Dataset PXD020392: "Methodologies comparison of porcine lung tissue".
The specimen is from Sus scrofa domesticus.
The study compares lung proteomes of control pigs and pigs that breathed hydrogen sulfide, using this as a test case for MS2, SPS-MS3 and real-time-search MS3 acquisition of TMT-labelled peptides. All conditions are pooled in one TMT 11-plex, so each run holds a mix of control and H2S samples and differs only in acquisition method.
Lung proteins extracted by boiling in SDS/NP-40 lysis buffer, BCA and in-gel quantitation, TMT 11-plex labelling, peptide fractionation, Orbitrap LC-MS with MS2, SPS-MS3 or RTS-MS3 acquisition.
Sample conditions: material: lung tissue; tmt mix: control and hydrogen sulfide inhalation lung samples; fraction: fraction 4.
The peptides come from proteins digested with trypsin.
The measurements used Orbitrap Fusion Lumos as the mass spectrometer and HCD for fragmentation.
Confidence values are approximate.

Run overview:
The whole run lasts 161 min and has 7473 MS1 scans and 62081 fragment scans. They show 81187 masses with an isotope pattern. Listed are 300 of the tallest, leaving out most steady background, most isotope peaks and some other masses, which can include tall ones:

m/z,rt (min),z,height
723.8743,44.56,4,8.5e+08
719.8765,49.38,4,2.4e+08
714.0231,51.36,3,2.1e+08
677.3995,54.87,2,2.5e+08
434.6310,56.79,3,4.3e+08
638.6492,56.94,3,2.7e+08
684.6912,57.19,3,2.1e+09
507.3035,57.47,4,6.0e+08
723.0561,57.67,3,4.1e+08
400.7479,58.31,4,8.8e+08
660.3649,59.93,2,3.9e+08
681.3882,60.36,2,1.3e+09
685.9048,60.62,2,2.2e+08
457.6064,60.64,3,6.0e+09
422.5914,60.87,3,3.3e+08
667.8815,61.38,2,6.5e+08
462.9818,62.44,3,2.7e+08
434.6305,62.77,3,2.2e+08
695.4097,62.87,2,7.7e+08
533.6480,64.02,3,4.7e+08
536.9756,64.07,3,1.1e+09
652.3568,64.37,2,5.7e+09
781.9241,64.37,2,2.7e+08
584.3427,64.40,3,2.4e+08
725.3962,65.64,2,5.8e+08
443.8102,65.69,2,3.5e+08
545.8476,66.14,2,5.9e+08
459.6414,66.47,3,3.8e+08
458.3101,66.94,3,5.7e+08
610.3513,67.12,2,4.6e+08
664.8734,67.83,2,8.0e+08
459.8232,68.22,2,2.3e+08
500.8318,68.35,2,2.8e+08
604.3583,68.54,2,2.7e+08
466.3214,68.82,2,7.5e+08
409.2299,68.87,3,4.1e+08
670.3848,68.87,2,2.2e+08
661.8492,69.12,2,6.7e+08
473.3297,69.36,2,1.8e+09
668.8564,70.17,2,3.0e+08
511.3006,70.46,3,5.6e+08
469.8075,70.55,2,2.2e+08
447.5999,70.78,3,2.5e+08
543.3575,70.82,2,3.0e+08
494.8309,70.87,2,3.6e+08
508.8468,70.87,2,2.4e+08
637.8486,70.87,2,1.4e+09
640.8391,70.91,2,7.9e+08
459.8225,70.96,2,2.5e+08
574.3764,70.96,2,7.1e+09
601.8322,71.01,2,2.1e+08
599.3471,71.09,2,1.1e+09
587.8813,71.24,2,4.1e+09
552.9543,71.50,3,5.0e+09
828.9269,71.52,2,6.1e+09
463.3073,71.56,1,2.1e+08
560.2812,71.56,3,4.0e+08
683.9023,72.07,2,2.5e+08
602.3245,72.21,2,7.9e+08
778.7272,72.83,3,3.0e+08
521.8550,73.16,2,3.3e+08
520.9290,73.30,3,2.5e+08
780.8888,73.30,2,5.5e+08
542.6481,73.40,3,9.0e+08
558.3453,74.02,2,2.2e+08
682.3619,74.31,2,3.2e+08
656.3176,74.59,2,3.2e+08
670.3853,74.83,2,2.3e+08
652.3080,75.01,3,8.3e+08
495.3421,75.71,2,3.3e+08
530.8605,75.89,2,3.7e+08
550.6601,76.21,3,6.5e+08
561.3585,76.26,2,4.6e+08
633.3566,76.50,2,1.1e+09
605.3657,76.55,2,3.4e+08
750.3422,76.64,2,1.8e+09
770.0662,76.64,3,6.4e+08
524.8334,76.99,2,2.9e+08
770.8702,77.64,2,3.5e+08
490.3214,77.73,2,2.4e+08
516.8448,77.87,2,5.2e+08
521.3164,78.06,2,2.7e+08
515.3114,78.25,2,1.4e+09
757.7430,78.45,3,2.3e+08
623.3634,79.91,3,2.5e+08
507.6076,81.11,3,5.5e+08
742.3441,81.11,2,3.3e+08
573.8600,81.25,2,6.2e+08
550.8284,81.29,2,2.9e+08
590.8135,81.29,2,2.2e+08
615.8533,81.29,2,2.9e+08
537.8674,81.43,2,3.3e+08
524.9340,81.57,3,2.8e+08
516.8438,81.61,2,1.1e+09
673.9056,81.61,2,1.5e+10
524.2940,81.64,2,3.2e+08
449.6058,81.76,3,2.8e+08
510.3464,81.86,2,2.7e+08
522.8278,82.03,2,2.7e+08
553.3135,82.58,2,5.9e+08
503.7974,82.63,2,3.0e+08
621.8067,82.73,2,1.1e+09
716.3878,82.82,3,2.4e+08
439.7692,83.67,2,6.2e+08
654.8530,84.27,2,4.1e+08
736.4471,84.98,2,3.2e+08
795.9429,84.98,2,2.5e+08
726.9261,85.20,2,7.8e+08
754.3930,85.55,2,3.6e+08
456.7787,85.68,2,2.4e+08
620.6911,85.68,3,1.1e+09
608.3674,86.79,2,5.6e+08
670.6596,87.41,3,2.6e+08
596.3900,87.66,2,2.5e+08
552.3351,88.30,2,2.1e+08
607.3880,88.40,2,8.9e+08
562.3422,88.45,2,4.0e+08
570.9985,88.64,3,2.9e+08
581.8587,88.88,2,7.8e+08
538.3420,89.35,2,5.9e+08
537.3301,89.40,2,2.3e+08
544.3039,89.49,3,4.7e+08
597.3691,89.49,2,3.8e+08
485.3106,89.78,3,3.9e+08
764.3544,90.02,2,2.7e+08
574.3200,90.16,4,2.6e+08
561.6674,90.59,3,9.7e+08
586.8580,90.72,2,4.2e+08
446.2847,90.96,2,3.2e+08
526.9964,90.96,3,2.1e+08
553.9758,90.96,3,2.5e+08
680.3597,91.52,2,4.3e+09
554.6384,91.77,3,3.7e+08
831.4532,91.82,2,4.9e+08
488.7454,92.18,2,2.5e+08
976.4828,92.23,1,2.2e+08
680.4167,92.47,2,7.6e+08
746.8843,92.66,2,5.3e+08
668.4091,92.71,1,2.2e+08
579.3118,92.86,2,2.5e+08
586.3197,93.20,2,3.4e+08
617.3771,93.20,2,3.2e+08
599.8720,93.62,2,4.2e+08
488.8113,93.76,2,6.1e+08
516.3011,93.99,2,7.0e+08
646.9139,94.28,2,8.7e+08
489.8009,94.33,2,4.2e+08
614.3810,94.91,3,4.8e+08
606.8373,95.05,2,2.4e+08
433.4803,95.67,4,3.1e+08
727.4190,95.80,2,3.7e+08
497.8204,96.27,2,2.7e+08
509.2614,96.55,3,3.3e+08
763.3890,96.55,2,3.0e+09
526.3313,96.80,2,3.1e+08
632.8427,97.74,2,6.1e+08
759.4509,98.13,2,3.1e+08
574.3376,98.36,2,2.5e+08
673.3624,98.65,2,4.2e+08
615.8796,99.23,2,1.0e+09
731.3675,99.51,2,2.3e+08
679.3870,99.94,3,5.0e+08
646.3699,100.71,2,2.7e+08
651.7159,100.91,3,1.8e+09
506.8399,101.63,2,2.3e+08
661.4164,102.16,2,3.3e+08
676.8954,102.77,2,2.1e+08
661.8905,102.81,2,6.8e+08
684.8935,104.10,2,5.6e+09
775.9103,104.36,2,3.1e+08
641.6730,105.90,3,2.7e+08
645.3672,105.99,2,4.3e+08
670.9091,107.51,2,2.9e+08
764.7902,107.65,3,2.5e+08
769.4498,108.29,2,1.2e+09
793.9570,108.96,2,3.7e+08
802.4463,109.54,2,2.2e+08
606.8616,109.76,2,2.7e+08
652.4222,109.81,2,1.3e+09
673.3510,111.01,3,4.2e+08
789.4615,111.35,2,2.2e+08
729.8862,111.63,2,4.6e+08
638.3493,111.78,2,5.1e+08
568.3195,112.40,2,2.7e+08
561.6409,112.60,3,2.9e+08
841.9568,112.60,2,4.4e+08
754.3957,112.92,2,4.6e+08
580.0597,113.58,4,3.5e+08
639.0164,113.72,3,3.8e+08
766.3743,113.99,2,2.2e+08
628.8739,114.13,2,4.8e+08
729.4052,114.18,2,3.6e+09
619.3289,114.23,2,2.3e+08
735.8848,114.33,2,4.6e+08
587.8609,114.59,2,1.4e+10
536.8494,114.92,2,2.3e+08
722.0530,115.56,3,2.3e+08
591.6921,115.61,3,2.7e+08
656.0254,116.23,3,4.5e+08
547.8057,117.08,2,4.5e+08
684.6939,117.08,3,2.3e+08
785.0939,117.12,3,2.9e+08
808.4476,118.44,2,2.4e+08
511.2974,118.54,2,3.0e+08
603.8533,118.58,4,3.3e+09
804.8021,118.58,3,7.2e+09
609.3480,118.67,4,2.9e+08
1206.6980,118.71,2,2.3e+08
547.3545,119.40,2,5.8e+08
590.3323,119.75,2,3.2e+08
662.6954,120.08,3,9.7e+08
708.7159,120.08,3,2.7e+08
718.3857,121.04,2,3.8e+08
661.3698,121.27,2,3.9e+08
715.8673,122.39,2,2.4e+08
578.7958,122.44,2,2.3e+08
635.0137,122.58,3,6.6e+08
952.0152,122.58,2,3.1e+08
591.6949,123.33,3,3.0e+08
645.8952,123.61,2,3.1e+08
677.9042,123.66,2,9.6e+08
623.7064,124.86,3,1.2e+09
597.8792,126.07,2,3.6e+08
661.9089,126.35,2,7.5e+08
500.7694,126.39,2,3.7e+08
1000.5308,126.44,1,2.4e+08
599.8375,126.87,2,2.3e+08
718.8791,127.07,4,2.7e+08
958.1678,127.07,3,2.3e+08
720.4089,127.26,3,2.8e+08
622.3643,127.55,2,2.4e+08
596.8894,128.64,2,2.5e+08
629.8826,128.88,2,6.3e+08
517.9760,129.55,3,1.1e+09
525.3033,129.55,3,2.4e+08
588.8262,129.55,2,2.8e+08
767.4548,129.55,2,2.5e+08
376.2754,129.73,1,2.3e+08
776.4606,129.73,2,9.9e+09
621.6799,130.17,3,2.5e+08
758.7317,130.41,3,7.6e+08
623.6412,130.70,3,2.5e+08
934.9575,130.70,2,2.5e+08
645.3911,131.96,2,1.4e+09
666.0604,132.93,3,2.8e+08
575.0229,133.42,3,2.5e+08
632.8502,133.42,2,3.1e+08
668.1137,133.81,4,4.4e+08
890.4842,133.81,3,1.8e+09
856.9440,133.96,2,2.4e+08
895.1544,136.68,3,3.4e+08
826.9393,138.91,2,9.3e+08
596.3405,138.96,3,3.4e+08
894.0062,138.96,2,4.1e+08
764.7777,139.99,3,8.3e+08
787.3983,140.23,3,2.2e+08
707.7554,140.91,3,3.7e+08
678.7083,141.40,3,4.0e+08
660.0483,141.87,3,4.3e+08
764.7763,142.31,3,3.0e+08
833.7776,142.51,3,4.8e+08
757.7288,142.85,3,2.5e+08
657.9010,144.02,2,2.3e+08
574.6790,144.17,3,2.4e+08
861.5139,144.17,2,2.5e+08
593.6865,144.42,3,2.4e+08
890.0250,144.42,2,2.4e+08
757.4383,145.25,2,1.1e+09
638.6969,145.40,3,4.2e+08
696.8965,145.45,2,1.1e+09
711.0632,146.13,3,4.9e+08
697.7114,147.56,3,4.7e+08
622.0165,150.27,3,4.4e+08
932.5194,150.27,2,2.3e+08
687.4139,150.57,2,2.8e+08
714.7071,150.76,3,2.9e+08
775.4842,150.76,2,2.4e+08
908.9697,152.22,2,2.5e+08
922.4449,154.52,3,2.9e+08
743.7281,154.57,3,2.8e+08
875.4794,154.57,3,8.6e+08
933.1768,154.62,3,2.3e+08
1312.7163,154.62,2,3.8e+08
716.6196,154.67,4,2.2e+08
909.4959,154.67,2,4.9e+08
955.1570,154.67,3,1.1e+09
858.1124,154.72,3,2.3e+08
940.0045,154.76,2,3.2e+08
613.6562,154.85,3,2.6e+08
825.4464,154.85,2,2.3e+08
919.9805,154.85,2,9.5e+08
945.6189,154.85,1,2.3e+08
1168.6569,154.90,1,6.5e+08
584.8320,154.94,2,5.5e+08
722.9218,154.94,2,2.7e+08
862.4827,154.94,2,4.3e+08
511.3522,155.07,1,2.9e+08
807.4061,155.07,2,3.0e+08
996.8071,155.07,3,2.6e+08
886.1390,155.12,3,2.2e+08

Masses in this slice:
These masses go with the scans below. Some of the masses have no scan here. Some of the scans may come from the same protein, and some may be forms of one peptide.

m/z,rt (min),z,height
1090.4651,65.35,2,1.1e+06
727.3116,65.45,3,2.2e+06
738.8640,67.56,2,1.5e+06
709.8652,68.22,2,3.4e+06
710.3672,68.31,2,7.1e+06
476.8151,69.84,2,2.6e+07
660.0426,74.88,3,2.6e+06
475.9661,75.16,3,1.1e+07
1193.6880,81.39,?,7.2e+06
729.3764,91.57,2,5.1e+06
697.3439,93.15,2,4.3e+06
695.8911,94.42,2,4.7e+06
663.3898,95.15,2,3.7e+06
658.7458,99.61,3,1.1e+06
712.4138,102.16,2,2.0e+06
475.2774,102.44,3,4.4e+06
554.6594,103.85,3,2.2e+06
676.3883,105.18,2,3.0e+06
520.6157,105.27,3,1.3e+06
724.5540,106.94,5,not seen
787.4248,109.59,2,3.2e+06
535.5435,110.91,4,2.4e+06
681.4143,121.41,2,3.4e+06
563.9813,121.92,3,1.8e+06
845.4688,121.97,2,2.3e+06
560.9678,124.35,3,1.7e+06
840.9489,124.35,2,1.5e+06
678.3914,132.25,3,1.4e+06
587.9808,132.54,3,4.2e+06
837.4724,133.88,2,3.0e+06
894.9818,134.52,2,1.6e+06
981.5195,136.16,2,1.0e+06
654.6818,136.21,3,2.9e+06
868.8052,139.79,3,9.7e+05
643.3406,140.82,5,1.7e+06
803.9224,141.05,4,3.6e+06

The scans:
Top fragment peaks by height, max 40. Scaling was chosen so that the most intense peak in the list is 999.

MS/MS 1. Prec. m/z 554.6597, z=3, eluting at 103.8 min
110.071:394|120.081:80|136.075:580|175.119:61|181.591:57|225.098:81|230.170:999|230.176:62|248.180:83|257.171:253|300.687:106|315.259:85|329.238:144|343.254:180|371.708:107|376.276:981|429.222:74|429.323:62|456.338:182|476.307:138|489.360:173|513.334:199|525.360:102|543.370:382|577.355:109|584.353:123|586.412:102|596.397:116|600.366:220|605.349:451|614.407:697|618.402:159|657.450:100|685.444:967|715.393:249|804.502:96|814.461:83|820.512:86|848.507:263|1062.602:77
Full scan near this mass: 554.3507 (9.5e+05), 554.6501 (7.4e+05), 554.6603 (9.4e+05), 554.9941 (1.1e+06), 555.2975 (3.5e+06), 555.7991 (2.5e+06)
Top hit: [TMT6plex]-LLSAAYVDSHK[TMT6plex] [almost certain, 99%]
Ion assignments:
376.28: y1 +K[TMT6plex]
513.33: y2 +H
257.17: y2^2+
600.37: y3 +S
300.69: y3^2+
715.39: y4 +D
814.46: y5 +V
343.25: b1 +[TMT6plex]-L
456.34: b2 +L
543.37: b3 +S
614.41: b4 +A
685.44: b5 +A
848.51: b6 +Y
1062.60: b8 +VD
525.36: b3-18
596.40: b4-18
315.26: a1
586.41: a4
657.45: a5
820.51: a6
225.10: int. SH
110.07: imm(H)
136.08: imm(Y)
230.17: intact tag

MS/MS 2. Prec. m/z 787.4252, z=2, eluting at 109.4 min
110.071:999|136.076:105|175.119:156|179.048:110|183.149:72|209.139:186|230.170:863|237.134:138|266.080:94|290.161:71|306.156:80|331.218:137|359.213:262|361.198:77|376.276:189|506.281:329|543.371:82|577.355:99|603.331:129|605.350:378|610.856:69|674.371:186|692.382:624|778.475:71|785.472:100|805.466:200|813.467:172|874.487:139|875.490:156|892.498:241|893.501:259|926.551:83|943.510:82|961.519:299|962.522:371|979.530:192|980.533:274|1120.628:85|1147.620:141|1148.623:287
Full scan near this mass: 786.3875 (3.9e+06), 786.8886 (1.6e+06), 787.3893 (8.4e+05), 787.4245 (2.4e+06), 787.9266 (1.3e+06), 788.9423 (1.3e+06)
Top hit: [TMT6plex]-EFVSISSPAHVAT [almost certain, 99%]
Ion assignments:
359.21: b1 +[TMT6plex]-E
506.28: b2 +F
605.35: b3 +V
692.38: b4 +S
805.47: b5 +I
892.50: b6 +S
979.53: b7 +S
1147.62: b9 +PA
674.37: b4-18
874.49: b6-18
961.52: b7-18
331.22: a1
577.36: a3
209.14: int. HV-28
237.13: int. HV
306.16: int. PAH
110.07: imm(H)
230.17: intact tag
893.50: b6 13C

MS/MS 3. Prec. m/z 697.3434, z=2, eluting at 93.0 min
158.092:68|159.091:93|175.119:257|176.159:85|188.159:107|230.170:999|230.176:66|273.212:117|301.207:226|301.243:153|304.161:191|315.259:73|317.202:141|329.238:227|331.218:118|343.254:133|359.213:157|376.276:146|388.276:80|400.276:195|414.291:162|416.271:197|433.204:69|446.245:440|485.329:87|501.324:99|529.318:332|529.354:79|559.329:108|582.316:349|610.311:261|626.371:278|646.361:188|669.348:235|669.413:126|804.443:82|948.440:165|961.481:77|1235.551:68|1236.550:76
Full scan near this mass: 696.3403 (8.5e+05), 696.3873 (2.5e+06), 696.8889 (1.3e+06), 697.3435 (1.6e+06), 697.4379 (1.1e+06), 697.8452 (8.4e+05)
Top hit: [TMT6plex]-TDLSWEEER [almost certain, 99%]
Ion assignments:
175.12: y1 +R
304.16: y2 +E
433.20: y3 +E
948.44: y7
331.22: b1 +[TMT6plex]-T
446.25: b2 +D
559.33: b3 +L
646.36: b4 +S
961.48: b6 +WE
158.09: y1-17
159.09: imm(W)
230.17: intact tag

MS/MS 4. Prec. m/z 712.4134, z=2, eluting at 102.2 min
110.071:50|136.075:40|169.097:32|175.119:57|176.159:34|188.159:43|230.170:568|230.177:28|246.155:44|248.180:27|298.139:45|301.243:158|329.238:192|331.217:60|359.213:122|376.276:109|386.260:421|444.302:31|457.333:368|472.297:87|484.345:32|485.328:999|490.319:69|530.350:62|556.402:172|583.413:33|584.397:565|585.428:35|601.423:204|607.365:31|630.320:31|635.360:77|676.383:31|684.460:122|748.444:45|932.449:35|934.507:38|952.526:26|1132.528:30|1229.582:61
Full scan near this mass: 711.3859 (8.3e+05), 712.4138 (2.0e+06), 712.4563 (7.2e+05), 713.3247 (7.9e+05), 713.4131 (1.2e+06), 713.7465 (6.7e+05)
Top hit: [TMT6plex]-ELYLADNK[TMT6plex] [highly likely, 90%]
Ion assignments:
376.28: y1 +K[TMT6plex]
490.32: y2 +N
676.38: y4 +AD
952.53: y6 +YL
359.21: b1 +[TMT6plex]-E
472.30: b2 +L
635.36: b3 +Y
748.44: b4 +L
934.51: b6 +AD
331.22: a1
444.30: a2
607.37: a3
136.08: imm(Y)
230.17: intact tag

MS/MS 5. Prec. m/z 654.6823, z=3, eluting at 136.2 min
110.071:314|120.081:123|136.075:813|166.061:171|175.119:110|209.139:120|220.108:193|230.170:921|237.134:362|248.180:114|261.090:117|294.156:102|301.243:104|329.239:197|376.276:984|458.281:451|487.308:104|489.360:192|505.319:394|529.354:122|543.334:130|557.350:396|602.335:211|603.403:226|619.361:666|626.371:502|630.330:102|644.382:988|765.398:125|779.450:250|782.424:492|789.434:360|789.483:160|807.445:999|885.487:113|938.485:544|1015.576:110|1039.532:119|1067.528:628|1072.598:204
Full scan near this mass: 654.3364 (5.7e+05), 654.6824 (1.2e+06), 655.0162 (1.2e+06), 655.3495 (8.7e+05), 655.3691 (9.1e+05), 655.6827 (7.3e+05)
Top hit: [TMT6plex]-VEVSYMEIYNEK[TMT6plex] [almost certain, 99%]
Ion assignments:
376.28: y1 +K[TMT6plex]
505.32: y2 +E
619.36: y3 +N
782.42: y4 +Y
329.24: b1 +[TMT6plex]-V
458.28: b2 +E
557.35: b3 +V
644.38: b4 +S
807.45: b5 +Y
938.49: b6 +M
1067.53: b7 +E
487.31: y2-18
602.34: y3-17
765.40: y4-17
626.37: b4-18
789.43: b5-18
301.24: a1
529.35: a3
779.45: a5
1039.53: a7
261.09: int. ME
136.08: imm(Y)
230.17: intact tag

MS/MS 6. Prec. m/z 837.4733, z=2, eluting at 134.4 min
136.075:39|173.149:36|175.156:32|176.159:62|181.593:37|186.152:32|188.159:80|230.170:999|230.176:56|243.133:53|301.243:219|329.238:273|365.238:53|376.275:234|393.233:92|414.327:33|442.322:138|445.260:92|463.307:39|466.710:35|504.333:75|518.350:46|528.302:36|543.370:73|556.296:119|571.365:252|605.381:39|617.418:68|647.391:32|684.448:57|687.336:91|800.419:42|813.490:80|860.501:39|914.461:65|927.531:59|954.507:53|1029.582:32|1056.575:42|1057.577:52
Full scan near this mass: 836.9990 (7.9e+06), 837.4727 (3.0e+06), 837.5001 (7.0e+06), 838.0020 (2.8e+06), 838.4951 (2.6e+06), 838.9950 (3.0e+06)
Top hit: [TMT6plex]-YYMLNIEAAK[TMT6plex] [almost certain, 99%]
Ion assignments:
376.28: y1 +K[TMT6plex]
518.35: y3 +AA
647.39: y4 +E
393.23: b1 +[TMT6plex]-Y
556.30: b2 +Y
687.34: b3 +M
800.42: b4 +L
914.46: b5 +N
365.24: a1
528.30: a2
136.08: imm(Y)
230.17: intact tag
Looks chimeric with: [TMT6plex]-VLELENELQK[TMT6plex], charge 2, m/z 837.00; its peaks: b2 442.32, y2 504.33, b3 571.37, y3 617.42, b4 684.45, b5 813.49, y5 860.50, b6 927.53, b7 1056.58

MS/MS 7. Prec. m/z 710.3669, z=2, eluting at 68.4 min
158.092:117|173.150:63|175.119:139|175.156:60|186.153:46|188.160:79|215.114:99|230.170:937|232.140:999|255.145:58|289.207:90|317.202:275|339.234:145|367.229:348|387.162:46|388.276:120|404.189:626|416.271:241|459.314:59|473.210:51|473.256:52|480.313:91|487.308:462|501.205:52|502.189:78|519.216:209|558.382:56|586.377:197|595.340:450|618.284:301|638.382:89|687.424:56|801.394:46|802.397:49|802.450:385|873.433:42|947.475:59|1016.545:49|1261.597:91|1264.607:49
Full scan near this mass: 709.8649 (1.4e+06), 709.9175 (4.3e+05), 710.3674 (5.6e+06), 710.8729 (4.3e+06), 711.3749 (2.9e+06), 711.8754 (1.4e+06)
Top hit: [TMT6plex]-QDEAAGAFQPR selected as M+1 [more likely than not, 65%]
Ion assignments:
175.12: y1 +R
473.26: b2 +[TMT6plex]-QD
801.39: b6
158.09: y1-17
255.15: y2-17
230.17: intact tag
802.40: b6 13C

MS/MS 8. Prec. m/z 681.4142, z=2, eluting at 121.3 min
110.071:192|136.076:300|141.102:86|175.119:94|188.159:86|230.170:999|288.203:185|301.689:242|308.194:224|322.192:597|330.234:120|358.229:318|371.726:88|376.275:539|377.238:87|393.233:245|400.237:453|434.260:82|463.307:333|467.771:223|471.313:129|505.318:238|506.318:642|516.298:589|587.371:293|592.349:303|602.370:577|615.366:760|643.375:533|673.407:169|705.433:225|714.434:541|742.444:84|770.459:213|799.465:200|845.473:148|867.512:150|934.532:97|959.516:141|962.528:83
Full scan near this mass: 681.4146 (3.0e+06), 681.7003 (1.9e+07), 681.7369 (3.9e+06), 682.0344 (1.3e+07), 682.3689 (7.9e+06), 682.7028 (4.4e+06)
Top hit: [TMT6plex]-QIWSLEK[TMT6plex] [highly likely, 90%]
Ion assignments:
376.28: y1 +K[TMT6plex]
505.32: y2 +E
705.43: y4 +SL
358.23: b1 +[TMT6plex]-Q
471.31: b2 +I
330.23: a1
230.17: intact tag
Looks chimeric with: [TMT6plex]-YLHVGYIVPPAPEK[TMT6plex], charge 3, m/z 681.07; its peaks: b2 506.32, y3 602.37, b3 643.38, y4 673.41, b4 742.44, y5 770.46, b5 799.47, y6 867.51, b6 962.53

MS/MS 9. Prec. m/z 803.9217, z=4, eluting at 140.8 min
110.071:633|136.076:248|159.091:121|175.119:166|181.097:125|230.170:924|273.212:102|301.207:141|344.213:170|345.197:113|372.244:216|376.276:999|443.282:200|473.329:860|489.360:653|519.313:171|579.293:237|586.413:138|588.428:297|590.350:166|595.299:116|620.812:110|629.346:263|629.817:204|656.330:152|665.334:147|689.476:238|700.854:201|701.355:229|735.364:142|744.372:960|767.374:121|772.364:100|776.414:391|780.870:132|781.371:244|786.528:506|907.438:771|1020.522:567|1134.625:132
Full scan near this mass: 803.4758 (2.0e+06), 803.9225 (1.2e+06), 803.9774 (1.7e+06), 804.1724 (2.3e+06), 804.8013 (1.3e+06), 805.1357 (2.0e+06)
Top hit: [TMT6plex]-NVADDYIHTAAC[Carbamidomethyl]LHSLASEEPTVIK[TMT6plex] [almost certain, 99%]
Ion assignments:
376.28: y1 +K[TMT6plex]
489.36: y2 +I
588.43: y3 +V
689.48: y4 +T
786.53: y5 +P
344.21: b1 +[TMT6plex]-N
443.28: b2 +V
629.35: b4 +AD
744.37: b5 +D
907.44: b6 +Y
1020.52: b7 +I
579.29: b8^2+ +H
629.82: b9^2+ +T
665.33: b10^2+ +A
700.85: b11^2+ +A
780.87: b12^2+ +C[Carbamidomethyl]
620.81: b9-18^2+
656.33: b10-18^2+
772.36: b12-17^2+
110.07: imm(H)
136.08: imm(Y)
230.17: intact tag
701.36: b11^2+ 13C
781.37: b12^2+ 13C
Looks chimeric with: [TMT6plex]-AAFAADMILPK[TMT6plex], charge 2, m/z 803.48; its peaks: b2 372.24, y2 473.33, b3 519.31, y3 586.41, b4 590.35, b6 776.41

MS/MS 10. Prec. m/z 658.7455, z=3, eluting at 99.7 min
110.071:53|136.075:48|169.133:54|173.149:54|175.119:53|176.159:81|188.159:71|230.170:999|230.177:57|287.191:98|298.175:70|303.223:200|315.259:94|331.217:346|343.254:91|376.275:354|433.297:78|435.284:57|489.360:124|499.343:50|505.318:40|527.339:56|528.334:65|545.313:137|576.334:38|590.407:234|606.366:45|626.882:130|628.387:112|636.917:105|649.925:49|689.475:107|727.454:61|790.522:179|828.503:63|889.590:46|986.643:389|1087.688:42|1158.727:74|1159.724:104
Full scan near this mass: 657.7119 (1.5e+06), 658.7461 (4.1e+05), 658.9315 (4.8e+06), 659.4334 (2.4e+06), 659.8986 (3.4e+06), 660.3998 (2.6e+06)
Top hit: [TMT6plex]-GK[TMT6plex]PQVSISITEK[TMT6plex] [almost certain, 99%]
Ion assignments:
376.28: y1 +K[TMT6plex]
505.32: y2 +E
606.37: y3 +T
287.19: b1 +[TMT6plex]-G
435.28: b4^2+ +K[TMT6plex]PQ
528.33: b6^2+ +VS
628.39: b8^2+ +IS
230.17: intact tag
Looks chimeric with: [TMT6plex]-TPVTVTLK[TMT6plex], charge 2, m/z 658.93; its peaks: y2 489.36, b3 527.34, y3 590.41, y4 689.48, b5 727.45, y5 790.52, b6 828.50, y6 889.59, y7 986.64

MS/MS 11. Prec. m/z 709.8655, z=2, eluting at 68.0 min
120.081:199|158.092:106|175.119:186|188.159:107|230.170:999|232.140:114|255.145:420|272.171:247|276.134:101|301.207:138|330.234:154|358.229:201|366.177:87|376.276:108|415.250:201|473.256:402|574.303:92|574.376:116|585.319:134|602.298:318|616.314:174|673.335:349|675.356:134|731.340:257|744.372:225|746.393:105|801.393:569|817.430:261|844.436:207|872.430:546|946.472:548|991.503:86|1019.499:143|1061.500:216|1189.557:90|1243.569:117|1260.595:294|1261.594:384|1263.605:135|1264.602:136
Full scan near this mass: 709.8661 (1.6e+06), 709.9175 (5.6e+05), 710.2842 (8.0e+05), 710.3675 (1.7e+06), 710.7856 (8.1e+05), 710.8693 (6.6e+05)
Top hit: [TMT6plex]-QDEAAGAFQPR [almost certain, 99%]
Ion assignments:
175.12: y1 +R
272.17: y2 +P
675.36: y6
746.39: y7 +A
817.43: y8 +A
946.47: y9 +E
1061.50: y10 +D
358.23: b1 +[TMT6plex]-Q
473.26: b2 +D
602.30: b3 +E
673.34: b4 +A
744.37: b5 +A
801.39: b6 +G
872.43: b7 +A
1019.50: b8 +F
158.09: y1-17
255.15: y2-17
330.23: a1
574.30: a3
844.44: a7
991.50: a8
276.13: int. FQ
120.08: imm(F)
230.17: intact tag

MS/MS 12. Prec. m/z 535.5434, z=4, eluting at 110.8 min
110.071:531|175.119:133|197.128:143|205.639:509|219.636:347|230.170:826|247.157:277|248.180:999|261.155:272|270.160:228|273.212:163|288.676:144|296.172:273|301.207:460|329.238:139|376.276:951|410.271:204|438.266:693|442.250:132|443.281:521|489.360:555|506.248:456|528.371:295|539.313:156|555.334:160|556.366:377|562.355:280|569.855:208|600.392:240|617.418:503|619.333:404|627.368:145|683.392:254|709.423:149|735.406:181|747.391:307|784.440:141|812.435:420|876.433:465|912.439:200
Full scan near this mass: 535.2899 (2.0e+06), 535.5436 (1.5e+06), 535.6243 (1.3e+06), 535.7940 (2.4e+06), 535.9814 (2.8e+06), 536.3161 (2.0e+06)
Top hit: unassigned

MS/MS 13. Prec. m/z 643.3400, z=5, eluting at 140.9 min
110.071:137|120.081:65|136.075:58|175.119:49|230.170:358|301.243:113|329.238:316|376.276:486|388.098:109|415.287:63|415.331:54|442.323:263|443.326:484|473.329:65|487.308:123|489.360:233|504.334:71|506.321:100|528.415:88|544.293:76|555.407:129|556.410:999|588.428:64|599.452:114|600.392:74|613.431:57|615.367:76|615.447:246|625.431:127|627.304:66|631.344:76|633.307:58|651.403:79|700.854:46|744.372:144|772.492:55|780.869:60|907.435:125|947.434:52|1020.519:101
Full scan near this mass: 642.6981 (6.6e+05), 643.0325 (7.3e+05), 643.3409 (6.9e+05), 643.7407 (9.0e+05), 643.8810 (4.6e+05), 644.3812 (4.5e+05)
Same neutral mass as scan 9, in a different charge state and at about the same time. The peaks in common include scan 9's b5, b6, b7, b11^2+, b12^2+, y1, y2 and y3.
Top hit: [TMT6plex]-NVADDYIHTAAC[Carbamidomethyl]LHSLASEEPTVIK[TMT6plex] [highly likely, 90%]
Ion assignments:
376.28: y1 +K[TMT6plex]
489.36: y2 +I
588.43: y3 +V
744.37: b5
907.44: b6 +Y
1020.52: b7 +I
700.85: b11^2+
780.87: b12^2+ +C[Carbamidomethyl]
633.31: b15^3+ +LHS
415.29: a2
110.07: imm(H)
136.08: imm(Y)
230.17: intact tag

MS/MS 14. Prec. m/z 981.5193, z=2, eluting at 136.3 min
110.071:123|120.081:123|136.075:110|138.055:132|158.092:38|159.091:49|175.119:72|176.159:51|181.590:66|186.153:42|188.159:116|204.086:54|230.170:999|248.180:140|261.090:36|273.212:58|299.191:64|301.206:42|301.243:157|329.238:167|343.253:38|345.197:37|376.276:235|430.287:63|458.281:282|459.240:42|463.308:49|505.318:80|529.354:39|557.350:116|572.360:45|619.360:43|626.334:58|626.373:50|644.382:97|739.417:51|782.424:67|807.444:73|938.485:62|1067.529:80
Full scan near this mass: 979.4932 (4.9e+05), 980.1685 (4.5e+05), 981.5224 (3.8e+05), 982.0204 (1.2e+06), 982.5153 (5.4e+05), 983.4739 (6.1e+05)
The same neutral mass as scan 5, at another charge and at about the same time. The peaks in common include that scan's b4, b5, b6, b7, y1, y2, y3 and y4.
Top hit: [TMT6plex]-VEVSYMEIYNEK[TMT6plex] [almost certain, 99%]
Ion assignments:
376.28: y1 +K[TMT6plex]
505.32: y2 +E
619.36: y3 +N
782.42: y4 +Y
329.24: b1 +[TMT6plex]-V
458.28: b2 +E
557.35: b3 +V
644.38: b4 +S
807.44: b5 +Y
938.49: b6 +M
1067.53: b7 +E
626.37: b4-18
301.24: a1
430.29: a2
529.35: a3
261.09: int. ME
136.08: imm(Y)
230.17: intact tag

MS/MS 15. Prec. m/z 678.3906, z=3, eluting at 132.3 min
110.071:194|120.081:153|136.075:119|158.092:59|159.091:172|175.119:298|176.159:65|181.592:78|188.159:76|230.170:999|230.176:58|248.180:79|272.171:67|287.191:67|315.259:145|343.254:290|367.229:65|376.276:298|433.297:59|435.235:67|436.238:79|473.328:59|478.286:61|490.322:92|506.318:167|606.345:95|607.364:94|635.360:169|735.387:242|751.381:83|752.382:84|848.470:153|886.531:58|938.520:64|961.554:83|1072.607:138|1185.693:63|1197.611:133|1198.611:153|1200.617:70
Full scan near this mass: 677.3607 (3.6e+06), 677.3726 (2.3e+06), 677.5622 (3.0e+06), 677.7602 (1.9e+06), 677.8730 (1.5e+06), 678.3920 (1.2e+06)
Top hit: [TMT6plex]-TFQELIWQEK[TMT6plex]PR [almost certain, 99%]
Ion assignments:
175.12: y1 +R
272.17: y2 +P
886.53: y5 +QEK[TMT6plex]
1072.61: y6 +W
1185.69: y7 +I
478.29: b2 +[TMT6plex]-TF
606.35: b3 +Q
735.39: b4 +E
848.47: b5 +L
961.55: b6 +I
158.09: y1-17
120.08: imm(F)
159.09: imm(W)
230.17: intact tag

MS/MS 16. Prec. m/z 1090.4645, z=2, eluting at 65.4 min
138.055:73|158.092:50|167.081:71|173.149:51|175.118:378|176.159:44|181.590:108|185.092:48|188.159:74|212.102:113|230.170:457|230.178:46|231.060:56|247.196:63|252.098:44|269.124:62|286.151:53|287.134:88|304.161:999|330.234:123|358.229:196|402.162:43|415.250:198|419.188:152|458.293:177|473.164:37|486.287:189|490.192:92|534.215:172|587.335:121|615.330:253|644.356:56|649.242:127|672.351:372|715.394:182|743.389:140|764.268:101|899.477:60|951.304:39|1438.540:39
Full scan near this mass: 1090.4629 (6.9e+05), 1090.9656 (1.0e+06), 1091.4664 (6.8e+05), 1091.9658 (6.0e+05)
Top hit: [TMT6plex]-QGAEGAPSPNYDDDDDER [almost certain, 99%]
Ion assignments:
175.12: y1 +R
304.16: y2 +E
419.19: y3 +D
534.22: y4 +D
649.24: y5 +D
764.27: y6 +D
358.23: b1 +[TMT6plex]-Q
415.25: b2 +G
486.29: b3 +A
615.33: b4 +E
672.35: b5 +G
743.39: b6 +A
158.09: y1-17
286.15: y2-18
287.13: y2-17
402.16: y3-17
330.23: a1
458.29: a3
587.34: a4
644.36: a5
715.39: a6
167.08: int. PS-18
185.09: int. PS
212.10: int. PN
231.06: int. DD
490.19: int. PNYD
230.17: intact tag

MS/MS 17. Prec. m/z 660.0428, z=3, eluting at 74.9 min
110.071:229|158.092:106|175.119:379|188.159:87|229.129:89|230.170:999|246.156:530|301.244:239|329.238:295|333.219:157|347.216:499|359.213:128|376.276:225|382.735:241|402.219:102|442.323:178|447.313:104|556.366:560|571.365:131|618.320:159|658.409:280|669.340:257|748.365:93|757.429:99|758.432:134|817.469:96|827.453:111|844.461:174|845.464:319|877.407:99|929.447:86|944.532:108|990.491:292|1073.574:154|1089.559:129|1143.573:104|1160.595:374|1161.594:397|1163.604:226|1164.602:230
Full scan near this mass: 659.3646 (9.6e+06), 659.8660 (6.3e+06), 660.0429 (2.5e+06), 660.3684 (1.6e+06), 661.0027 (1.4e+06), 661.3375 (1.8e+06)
Top hit: [TMT6plex]-IVNHAVVNEDPNAK[TMT6plex] [almost certain, 98%]
Ion assignments:
376.28: y1 +K[TMT6plex]
447.31: y2 +A
658.41: y4 +PN
442.32: b2 +[TMT6plex]-IV
556.37: b3 +N
347.22: b4^2+ +H
382.74: b5^2+ +A
110.07: imm(H)
230.17: intact tag
Looks chimeric with: [TMT6plex]-VLEEGSVEAR, charge 2, m/z 659.36; its peaks: y1 175.12, y2 246.16, b3 571.37, y6 618.32, b5 757.43, b6 844.46

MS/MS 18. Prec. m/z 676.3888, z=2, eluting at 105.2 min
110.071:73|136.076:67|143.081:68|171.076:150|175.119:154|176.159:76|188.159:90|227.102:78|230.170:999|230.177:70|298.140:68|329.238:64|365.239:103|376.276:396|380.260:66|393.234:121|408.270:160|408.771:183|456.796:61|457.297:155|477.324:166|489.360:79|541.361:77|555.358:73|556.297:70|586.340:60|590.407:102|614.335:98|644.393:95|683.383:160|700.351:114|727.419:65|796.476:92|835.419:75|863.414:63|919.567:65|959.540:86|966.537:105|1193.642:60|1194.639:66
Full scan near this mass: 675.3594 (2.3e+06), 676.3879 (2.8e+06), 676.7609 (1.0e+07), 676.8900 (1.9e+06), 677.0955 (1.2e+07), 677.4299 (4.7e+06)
Top hit: [TMT6plex]-YYGSYLK[TMT6plex] [almost certain, 99%]
Ion assignments:
376.28: y1 +K[TMT6plex]
489.36: y2 +L
796.48: y5 +GSY
959.54: y6 +Y
393.23: b1 +[TMT6plex]-Y
556.30: b2 +Y
700.35: b4 +GS
863.41: b5 +Y
365.24: a1
835.42: a5
136.08: imm(Y)
230.17: intact tag

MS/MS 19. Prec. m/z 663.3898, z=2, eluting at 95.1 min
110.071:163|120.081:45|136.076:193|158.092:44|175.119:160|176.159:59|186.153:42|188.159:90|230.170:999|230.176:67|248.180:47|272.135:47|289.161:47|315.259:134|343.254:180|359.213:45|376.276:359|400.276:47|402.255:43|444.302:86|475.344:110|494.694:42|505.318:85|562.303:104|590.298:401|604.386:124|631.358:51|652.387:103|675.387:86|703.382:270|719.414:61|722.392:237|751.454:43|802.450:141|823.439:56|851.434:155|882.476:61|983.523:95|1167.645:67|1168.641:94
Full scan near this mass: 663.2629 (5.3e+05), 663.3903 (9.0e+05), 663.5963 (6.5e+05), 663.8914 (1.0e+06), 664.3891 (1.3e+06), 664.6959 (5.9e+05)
Top hit: [TMT6plex]-LTYDEVK[TMT6plex] [almost certain, 99%]
Ion assignments:
376.28: y1 +K[TMT6plex]
475.34: y2 +V
604.39: y3 +E
719.41: y4 +D
882.48: y5 +Y
983.52: y6 +T
343.25: b1 +[TMT6plex]-L
444.30: b2 +T
722.39: b4 +YD
851.43: b5 +E
315.26: a1
823.44: a5
136.08: imm(Y)
230.17: intact tag

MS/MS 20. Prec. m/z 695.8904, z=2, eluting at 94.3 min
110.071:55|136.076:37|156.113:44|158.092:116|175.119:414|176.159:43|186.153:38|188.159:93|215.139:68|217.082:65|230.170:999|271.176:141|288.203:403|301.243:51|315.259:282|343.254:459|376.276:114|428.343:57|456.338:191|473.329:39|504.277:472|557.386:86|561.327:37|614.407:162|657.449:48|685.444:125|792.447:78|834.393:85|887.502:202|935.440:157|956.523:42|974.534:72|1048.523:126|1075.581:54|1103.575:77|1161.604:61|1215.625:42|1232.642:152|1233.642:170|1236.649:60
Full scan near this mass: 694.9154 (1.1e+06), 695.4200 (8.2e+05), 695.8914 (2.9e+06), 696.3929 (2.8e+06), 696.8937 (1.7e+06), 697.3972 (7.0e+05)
Top hit: [TMT6plex]-LITGASDSELR [almost certain, 99%]
Ion assignments:
175.12: y1 +R
288.20: y2 +L
504.28: y4 +SE
834.39: y8
935.44: y9 +T
1048.52: y10 +I
343.25: b1 +[TMT6plex]-L
456.34: b2 +I
557.39: b3 +T
614.41: b4 +G
685.44: b5 +A
887.50: b7 +SD
974.53: b8 +S
1103.58: b9 +E
158.09: y1-17
271.18: y2-17
956.52: b8-18
315.26: a1
428.34: a2
657.45: a5
1075.58: a9
215.14: int. IT
217.08: int. SE
230.17: intact tag

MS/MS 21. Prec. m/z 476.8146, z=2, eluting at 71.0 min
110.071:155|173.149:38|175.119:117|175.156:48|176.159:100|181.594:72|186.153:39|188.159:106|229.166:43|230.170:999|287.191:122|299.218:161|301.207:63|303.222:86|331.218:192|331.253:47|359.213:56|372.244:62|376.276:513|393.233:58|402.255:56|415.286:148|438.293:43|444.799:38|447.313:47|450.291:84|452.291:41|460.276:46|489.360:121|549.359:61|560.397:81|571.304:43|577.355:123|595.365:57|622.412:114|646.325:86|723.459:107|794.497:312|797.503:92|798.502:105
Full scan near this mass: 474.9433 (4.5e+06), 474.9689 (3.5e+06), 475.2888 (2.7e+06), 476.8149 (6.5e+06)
Top hit: none found

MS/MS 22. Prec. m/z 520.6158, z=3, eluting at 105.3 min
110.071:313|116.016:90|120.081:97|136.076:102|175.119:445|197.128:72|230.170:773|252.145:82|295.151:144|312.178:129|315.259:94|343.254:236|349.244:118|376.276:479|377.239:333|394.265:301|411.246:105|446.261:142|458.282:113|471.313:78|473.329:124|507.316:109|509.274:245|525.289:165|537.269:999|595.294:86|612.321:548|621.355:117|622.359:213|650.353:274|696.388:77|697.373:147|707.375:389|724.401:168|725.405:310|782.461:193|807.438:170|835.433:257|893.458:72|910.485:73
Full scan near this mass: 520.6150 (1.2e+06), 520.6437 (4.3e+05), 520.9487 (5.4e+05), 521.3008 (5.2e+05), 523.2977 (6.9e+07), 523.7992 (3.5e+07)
Top hit: [TMT6plex]-FC[Carbamidomethyl]LGQLSNVHR [almost certain, 99%]
Ion assignments:
175.12: y1 +R
312.18: y2 +H
411.25: y3 +V
525.29: y4 +N
612.32: y5 +S
725.41: y6 +L
910.49: y8 +GQ
377.24: b1 +[TMT6plex]-F
537.27: b2 +C[Carbamidomethyl]
650.35: b3 +L
707.38: b4 +G
835.43: b5 +Q
295.15: y2-17
595.29: y5-17
893.46: y8-17
349.24: a1
509.27: a2
622.36: a3
807.44: a5
110.07: imm(H)
120.08: imm(F)
230.17: intact tag

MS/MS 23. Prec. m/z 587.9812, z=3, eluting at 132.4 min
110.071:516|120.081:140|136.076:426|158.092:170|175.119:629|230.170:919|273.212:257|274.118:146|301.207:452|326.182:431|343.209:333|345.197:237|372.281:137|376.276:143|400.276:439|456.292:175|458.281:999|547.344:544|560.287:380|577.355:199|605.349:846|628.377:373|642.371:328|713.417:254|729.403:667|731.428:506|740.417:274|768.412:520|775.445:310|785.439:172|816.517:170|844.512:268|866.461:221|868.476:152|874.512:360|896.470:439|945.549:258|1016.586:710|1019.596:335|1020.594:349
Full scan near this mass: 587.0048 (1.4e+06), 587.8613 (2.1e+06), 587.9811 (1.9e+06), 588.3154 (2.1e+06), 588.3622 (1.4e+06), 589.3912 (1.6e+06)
Top hit: [TMT6plex]-LDFYQHSWLPAR [almost certain, 99%]
Ion assignments:
175.12: y1 +R
343.21: y3 +PA
456.29: y4 +L
642.37: y5 +W
729.40: y6 +S
866.46: y7 +H
458.28: b2 +[TMT6plex]-LD
605.35: b3 +F
768.41: b4 +Y
896.47: b5 +Q
158.09: y1-17
326.18: y3-17
577.36: a3
740.42: a4
868.48: a5
274.12: int. SW
110.07: imm(H)
120.08: imm(F)
136.08: imm(Y)
230.17: intact tag

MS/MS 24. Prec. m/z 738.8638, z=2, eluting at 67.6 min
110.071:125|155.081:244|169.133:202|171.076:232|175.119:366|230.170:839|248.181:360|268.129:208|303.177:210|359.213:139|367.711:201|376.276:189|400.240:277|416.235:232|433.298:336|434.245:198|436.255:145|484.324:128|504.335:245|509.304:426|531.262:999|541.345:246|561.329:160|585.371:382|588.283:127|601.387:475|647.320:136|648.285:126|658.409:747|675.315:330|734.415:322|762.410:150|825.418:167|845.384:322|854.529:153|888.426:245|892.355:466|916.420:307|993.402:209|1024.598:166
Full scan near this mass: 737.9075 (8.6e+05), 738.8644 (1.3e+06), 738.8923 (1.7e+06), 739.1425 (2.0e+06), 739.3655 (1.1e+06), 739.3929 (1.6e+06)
Top hit: [TMT6plex]-EC[Carbamidomethyl]EEDTPVIR [almost certain, 99%]
Ion assignments:
175.12: y1 +R
484.32: y4 +PVI
585.37: y5 +T
359.21: b1 +[TMT6plex]-E
648.29: b3 +C[Carbamidomethyl]E
892.36: b5 +ED
993.40: b6 +T
230.17: intact tag

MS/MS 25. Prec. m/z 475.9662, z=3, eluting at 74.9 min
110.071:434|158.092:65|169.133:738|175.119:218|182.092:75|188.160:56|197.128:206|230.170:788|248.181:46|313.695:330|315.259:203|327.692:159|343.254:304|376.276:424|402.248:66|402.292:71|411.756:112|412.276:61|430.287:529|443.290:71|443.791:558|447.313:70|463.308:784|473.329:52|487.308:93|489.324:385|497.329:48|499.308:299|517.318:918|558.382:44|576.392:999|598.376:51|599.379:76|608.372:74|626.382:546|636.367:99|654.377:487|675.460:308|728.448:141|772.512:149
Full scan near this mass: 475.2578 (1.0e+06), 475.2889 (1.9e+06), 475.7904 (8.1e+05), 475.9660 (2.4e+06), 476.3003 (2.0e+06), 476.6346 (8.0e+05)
Top hit: [TMT6plex]-LSSHPVLSK[TMT6plex] [almost certain, 99%]
Ion assignments:
376.28: y1 +K[TMT6plex]
463.31: y2 +S
576.39: y3 +L
675.46: y4 +V
772.51: y5 +P
343.25: b1 +[TMT6plex]-L
430.29: b2 +S
517.32: b3 +S
654.38: b4 +H
327.69: b4^2+
558.38: y3-18
412.28: b2-18
499.31: b3-18
636.37: b4-18
315.26: a1
402.29: a2
489.32: a3
626.38: a4
169.13: int. PV-28
197.13: int. PV
110.07: imm(H)
230.17: intact tag

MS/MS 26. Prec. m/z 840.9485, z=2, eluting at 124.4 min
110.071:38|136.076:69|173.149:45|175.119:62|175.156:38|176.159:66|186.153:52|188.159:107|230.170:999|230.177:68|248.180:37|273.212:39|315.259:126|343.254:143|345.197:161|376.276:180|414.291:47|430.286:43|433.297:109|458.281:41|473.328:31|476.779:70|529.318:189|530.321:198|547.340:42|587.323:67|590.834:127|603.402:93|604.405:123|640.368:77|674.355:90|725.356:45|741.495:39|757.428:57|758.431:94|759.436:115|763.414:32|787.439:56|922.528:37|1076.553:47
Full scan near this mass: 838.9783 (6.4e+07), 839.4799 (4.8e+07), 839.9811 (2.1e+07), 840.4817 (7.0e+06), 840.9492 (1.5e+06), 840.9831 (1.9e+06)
Top hit: [TMT6plex]-DIESLMSEGNK[TMT6plex] [almost certain, 98%]
Ion assignments:
376.28: y1 +K[TMT6plex]
547.34: y3 +GN
763.41: y5 +SE
345.20: b1 +[TMT6plex]-D
458.28: b2 +I
587.32: b3 +E
674.36: b4 +S
787.44: b5 +L
1076.55: y8-18
430.29: a2
230.17: intact tag

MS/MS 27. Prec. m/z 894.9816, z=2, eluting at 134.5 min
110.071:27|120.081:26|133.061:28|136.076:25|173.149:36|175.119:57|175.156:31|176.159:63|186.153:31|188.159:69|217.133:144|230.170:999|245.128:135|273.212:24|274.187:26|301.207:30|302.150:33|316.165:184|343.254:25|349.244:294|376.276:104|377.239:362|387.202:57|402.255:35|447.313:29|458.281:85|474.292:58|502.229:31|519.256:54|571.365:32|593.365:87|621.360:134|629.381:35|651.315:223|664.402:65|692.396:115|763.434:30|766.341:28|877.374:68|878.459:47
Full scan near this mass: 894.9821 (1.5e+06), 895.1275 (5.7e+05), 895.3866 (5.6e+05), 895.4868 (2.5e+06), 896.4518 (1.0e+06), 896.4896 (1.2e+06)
Top hit: [TMT6plex]-LDLIAQQM[Oxidation]MPEVR [about even, 55%]; alternatively [TMT6plex]-LDLIAQQMM[Oxidation]PEVR [less likely, 35%]
The fragments leave the site open.
Ion assignments (best match):
175.12: y1 +R
274.19: y2 +V
343.25: b1 +[TMT6plex]-L
458.28: b2 +D
571.37: b3 +L
230.17: intact tag

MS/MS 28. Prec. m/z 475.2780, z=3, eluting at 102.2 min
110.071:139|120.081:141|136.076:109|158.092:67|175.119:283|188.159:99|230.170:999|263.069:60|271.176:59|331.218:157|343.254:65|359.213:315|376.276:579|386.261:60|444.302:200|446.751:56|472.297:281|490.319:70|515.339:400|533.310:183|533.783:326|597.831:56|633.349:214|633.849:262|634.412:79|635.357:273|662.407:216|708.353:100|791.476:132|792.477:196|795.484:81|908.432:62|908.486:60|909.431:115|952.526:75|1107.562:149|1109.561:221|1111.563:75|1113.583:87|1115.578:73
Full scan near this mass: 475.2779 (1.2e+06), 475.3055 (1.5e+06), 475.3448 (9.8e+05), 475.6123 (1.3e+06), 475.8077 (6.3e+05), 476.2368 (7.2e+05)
The same neutral mass as scan 4, in a different charge state and at about the same time. The peaks in common include that scan's b1, b2, b3, y1, y2 and y6.
Top hit: [TMT6plex]-ELYLADNK[TMT6plex] [almost certain, 98%]
Ion assignments:
376.28: y1 +K[TMT6plex]
490.32: y2 +N
952.53: y6
533.31: y7^2+ +L
359.21: b1 +[TMT6plex]-E
472.30: b2 +L
635.36: b3 +Y
331.22: a1
444.30: a2
136.08: imm(Y)
230.17: intact tag

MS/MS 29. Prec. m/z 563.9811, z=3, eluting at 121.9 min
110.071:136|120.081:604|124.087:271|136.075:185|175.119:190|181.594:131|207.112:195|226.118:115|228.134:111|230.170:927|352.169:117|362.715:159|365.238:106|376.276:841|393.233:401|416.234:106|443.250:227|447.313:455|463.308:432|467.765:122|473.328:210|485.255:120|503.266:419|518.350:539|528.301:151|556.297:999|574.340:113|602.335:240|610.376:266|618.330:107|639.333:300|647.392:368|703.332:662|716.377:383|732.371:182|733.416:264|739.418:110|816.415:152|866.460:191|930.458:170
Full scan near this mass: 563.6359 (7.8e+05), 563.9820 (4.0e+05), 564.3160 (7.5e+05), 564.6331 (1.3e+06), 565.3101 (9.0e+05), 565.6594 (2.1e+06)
Compared with scan 6, this peptide measures about 15.99 Da heavier. Shared peaks include scan 6's b1, b2, y1, y3 and y4. Shifted by that mass: that scan's b3 to 703.33, b4 to 816.42, b5 to 930.46.
Top hit: [TMT6plex]-YYM[Oxidation]LNIEAAK[TMT6plex] [almost certain, 99%]
Ion assignments:
376.28: y1 +K[TMT6plex]
447.31: y2 +A
518.35: y3 +A
647.39: y4 +E
393.23: b1 +[TMT6plex]-Y
556.30: b2 +Y
703.33: b3 +M[Oxidation]
816.42: b4 +L
930.46: b5 +N
639.33: b3-64
866.46: b5-64
365.24: a1
528.30: a2
228.13: int. LN
136.08: imm(Y)
230.17: intact tag

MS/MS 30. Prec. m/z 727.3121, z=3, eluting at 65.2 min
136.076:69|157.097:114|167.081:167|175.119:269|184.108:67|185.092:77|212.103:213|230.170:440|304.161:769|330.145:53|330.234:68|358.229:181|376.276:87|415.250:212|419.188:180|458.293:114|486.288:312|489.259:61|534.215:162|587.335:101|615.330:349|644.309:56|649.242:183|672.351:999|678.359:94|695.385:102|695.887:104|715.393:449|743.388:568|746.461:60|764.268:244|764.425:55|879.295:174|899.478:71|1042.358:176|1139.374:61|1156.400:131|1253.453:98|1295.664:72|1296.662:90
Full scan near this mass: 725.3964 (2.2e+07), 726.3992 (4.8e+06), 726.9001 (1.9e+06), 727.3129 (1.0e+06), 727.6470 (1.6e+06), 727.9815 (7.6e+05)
The same neutral mass as scan 16, at another charge and at about the same time. Recurring here: that scan's b5, b6, y1, y2, y3, y4, y5 and y6.
Top hit: [TMT6plex]-QGAEGAPSPNYDDDDDER [almost certain, 99%]
Ion assignments:
175.12: y1 +R
304.16: y2 +E
419.19: y3 +D
534.22: y4 +D
649.24: y5 +D
764.27: y6 +D
879.30: y7 +D
1042.36: y8 +Y
1156.40: y9 +N
1253.45: y10 +P
358.23: b1 +[TMT6plex]-Q
415.25: b2 +G
486.29: b3 +A
615.33: b4 +E
672.35: b5 +G
743.39: b6 +A
1139.37: y9-17
330.23: a1
458.29: a3
587.34: a4
715.39: a6
157.10: int. PS-28
167.08: int. PS-18
184.11: int. PN-28
185.09: int. PS
212.10: int. PN
136.08: imm(Y)
230.17: intact tag

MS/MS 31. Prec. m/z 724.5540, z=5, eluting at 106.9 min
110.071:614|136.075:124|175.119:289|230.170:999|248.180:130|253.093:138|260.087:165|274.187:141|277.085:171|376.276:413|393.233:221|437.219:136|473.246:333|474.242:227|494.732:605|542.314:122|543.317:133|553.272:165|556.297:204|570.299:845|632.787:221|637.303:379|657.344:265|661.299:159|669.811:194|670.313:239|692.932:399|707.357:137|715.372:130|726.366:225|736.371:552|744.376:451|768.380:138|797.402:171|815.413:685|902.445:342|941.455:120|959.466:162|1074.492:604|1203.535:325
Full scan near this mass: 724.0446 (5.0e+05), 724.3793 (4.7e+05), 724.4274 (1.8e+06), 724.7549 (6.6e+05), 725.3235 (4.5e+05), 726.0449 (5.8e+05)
Top hit: [TMT6plex]-DEYVHDFEGQPSLATEGHSIQTIQHPPSNR [highly likely, 90%]
Ion assignments:
175.12: y1 +R
473.25: y4 +PSN
570.30: y5 +P
707.36: y6 +H
474.24: b2 +[TMT6plex]-DE
637.30: b3 +Y
736.37: b4 +V
437.22: b5^2+ +H
494.73: b6^2+ +D
632.79: b8^2+ +FE
661.30: b9^2+ +G
553.27: y5-17
110.07: imm(H)
136.08: imm(Y)
230.17: intact tag

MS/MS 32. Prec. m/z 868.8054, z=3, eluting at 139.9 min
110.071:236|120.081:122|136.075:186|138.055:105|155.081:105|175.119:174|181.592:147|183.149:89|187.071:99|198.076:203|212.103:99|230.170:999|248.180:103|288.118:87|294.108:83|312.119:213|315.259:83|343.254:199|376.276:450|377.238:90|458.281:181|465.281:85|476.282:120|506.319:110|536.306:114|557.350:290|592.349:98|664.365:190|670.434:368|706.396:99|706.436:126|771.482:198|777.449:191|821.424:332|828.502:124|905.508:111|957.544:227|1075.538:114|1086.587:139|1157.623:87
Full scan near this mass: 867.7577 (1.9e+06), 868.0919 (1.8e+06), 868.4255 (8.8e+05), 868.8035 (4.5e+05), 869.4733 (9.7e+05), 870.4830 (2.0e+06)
Top hit: [TMT6plex]-VEVITGEEAESNVLQIQC[Carbamidomethyl]K[TMT6plex] [almost certain, 99%]
Ion assignments:
376.28: y1 +K[TMT6plex]
536.31: y2 +C[Carbamidomethyl]
664.37: y3 +Q
777.45: y4 +I
905.51: y5 +Q
458.28: b2 +[TMT6plex]-VE
557.35: b3 +V
670.43: b4 +I
771.48: b5 +T
828.50: b6 +G
957.54: b7 +E
1086.59: b8 +E
1157.62: b9 +A
288.12: int. TGE
230.17: intact tag

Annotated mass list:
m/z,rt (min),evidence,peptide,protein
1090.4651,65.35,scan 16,[TMT6plex]-QGAEGAPSPNYDDDDDER,CBL
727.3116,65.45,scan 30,[TMT6plex]-QGAEGAPSPNYDDDDDER,CBL
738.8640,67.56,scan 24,[TMT6plex]-EC[Carbamidomethyl]EEDTPVIR,Kinesin family member 13B (A0A8D1TX87)
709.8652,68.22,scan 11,[TMT6plex]-QDEAAGAFQPR,Kinesin family member 13B (A0A8D1TX87)
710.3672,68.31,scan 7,[TMT6plex]-QDEAAGAFQPR selected as M+1 (uncertain),"Kinesin family member 13B (A0A8D1TX87), if the peptide is right"
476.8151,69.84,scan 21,unlabelled,-
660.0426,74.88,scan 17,[TMT6plex]-IVNHAVVNEDPNAK[TMT6plex],a variant or close relative of Kinesin family member 13B (A0A8D1TX87)
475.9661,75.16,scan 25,[TMT6plex]-LSSHPVLSK[TMT6plex],SNX5
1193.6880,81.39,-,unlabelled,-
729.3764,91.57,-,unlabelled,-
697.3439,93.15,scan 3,[TMT6plex]-TDLSWEEER,Small ribosomal subunit protein mS27 (A0A8D0U1U7)
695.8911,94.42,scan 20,[TMT6plex]-LITGASDSELR,WD repeat-containing protein 3 (A0A8D0N9H6)
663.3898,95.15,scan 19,[TMT6plex]-LTYDEVK[TMT6plex],CBL
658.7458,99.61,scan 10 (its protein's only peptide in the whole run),[TMT6plex]-GK[TMT6plex]PQVSISITEK[TMT6plex],AP5M1 (rests on one peptide)
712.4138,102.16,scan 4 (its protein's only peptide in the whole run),[TMT6plex]-ELYLADNK[TMT6plex],PPP1R37 (rests on one peptide)
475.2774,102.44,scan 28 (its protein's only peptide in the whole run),[TMT6plex]-ELYLADNK[TMT6plex],PPP1R37 (rests on one peptide)
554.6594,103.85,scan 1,[TMT6plex]-LLSAAYVDSHK[TMT6plex],Small ribosomal subunit protein mS27 (A0A8D0U1U7)
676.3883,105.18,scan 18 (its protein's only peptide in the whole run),[TMT6plex]-YYGSYLK[TMT6plex],Serine/threonine-protein kinase 26 (A0A4X1WA57) (rests on one peptide)
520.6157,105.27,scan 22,[TMT6plex]-FC[Carbamidomethyl]LGQLSNVHR,SMAD4
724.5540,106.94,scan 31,[TMT6plex]-DEYVHDFEGQPSLATEGHSIQTIQHPPSNR,SMAD4
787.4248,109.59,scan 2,[TMT6plex]-EFVSISSPAHVAT,CBL
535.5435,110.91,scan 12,unlabelled,-
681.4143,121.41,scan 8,[TMT6plex]-QIWSLEK[TMT6plex],Kinesin family member 13B (A0A8D1TX87)
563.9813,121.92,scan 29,[TMT6plex]-YYM[Oxidation]LNIEAAK[TMT6plex],SNX5
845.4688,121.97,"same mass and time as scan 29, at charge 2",[TMT6plex]-YYM[Oxidation]LNIEAAK[TMT6plex],SNX5
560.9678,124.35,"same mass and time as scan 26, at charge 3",[TMT6plex]-DIESLMSEGNK[TMT6plex],Kinesin family member 13B (A0A8D1TX87)
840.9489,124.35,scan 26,[TMT6plex]-DIESLMSEGNK[TMT6plex],Kinesin family member 13B (A0A8D1TX87)
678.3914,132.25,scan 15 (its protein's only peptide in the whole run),[TMT6plex]-TFQELIWQEK[TMT6plex]PR,RTP4 (rests on one peptide)
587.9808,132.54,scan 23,[TMT6plex]-LDFYQHSWLPAR,Uncharacterized protein (A0A4X1W5U9)
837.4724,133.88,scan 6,[TMT6plex]-YYMLNIEAAK[TMT6plex],SNX5
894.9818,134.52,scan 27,[TMT6plex]-LDLIAQQM[Oxidation]MPEVR (site uncertain),ATP6V1E1
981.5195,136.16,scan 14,[TMT6plex]-VEVSYMEIYNEK[TMT6plex],Kinesin family member 13B (A0A8D1TX87)
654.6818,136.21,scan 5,[TMT6plex]-VEVSYMEIYNEK[TMT6plex],Kinesin family member 13B (A0A8D1TX87)
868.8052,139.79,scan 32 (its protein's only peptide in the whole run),[TMT6plex]-VEVITGEEAESNVLQIQC[Carbamidomethyl]K[TMT6plex],RANBP3 (rests on one peptide)
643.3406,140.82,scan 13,[TMT6plex]-NVADDYIHTAAC[Carbamidomethyl]LHSLASEEPTVIK[TMT6plex],SNX5
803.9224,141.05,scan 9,[TMT6plex]-NVADDYIHTAAC[Carbamidomethyl]LHSLASEEPTVIK[TMT6plex],SNX5

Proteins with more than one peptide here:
- Scans 1 and 3: 2 peptides of Small ribosomal subunit protein mS27 (A0A8D0U1U7). These scans cover residues 138-148 and 303-311 of its 524 residues.
- Scans 2, 16, 19 and 30: 3 peptides of E3 ubiquitin-protein ligase CBL (CBL, A0A0B8RW12). These scans cover residues 271-277, 444-461 and 902-914 of its 914 residues.
- Scans 5, 8, 11, 14, 17, 24 and 26: 6 peptides of Kinesin family member 13B (A0A8D1TX87) or of its close relatives. Scan 7 may belong here too.
- Scans 6, 9, 13, 25 and 29: 3 peptides of Sorting nexin (SNX5, A0A8D0YR67). These scans cover residues 150-158, 239-263 and 297-306 of its 415 residues.
- Scans 22 and 31: 2 peptides of Mothers against decapentaplegic homolog 4 (SMAD4, Q9GKQ9). These scans cover residues 160-189 and 362-372 of its 552 residues.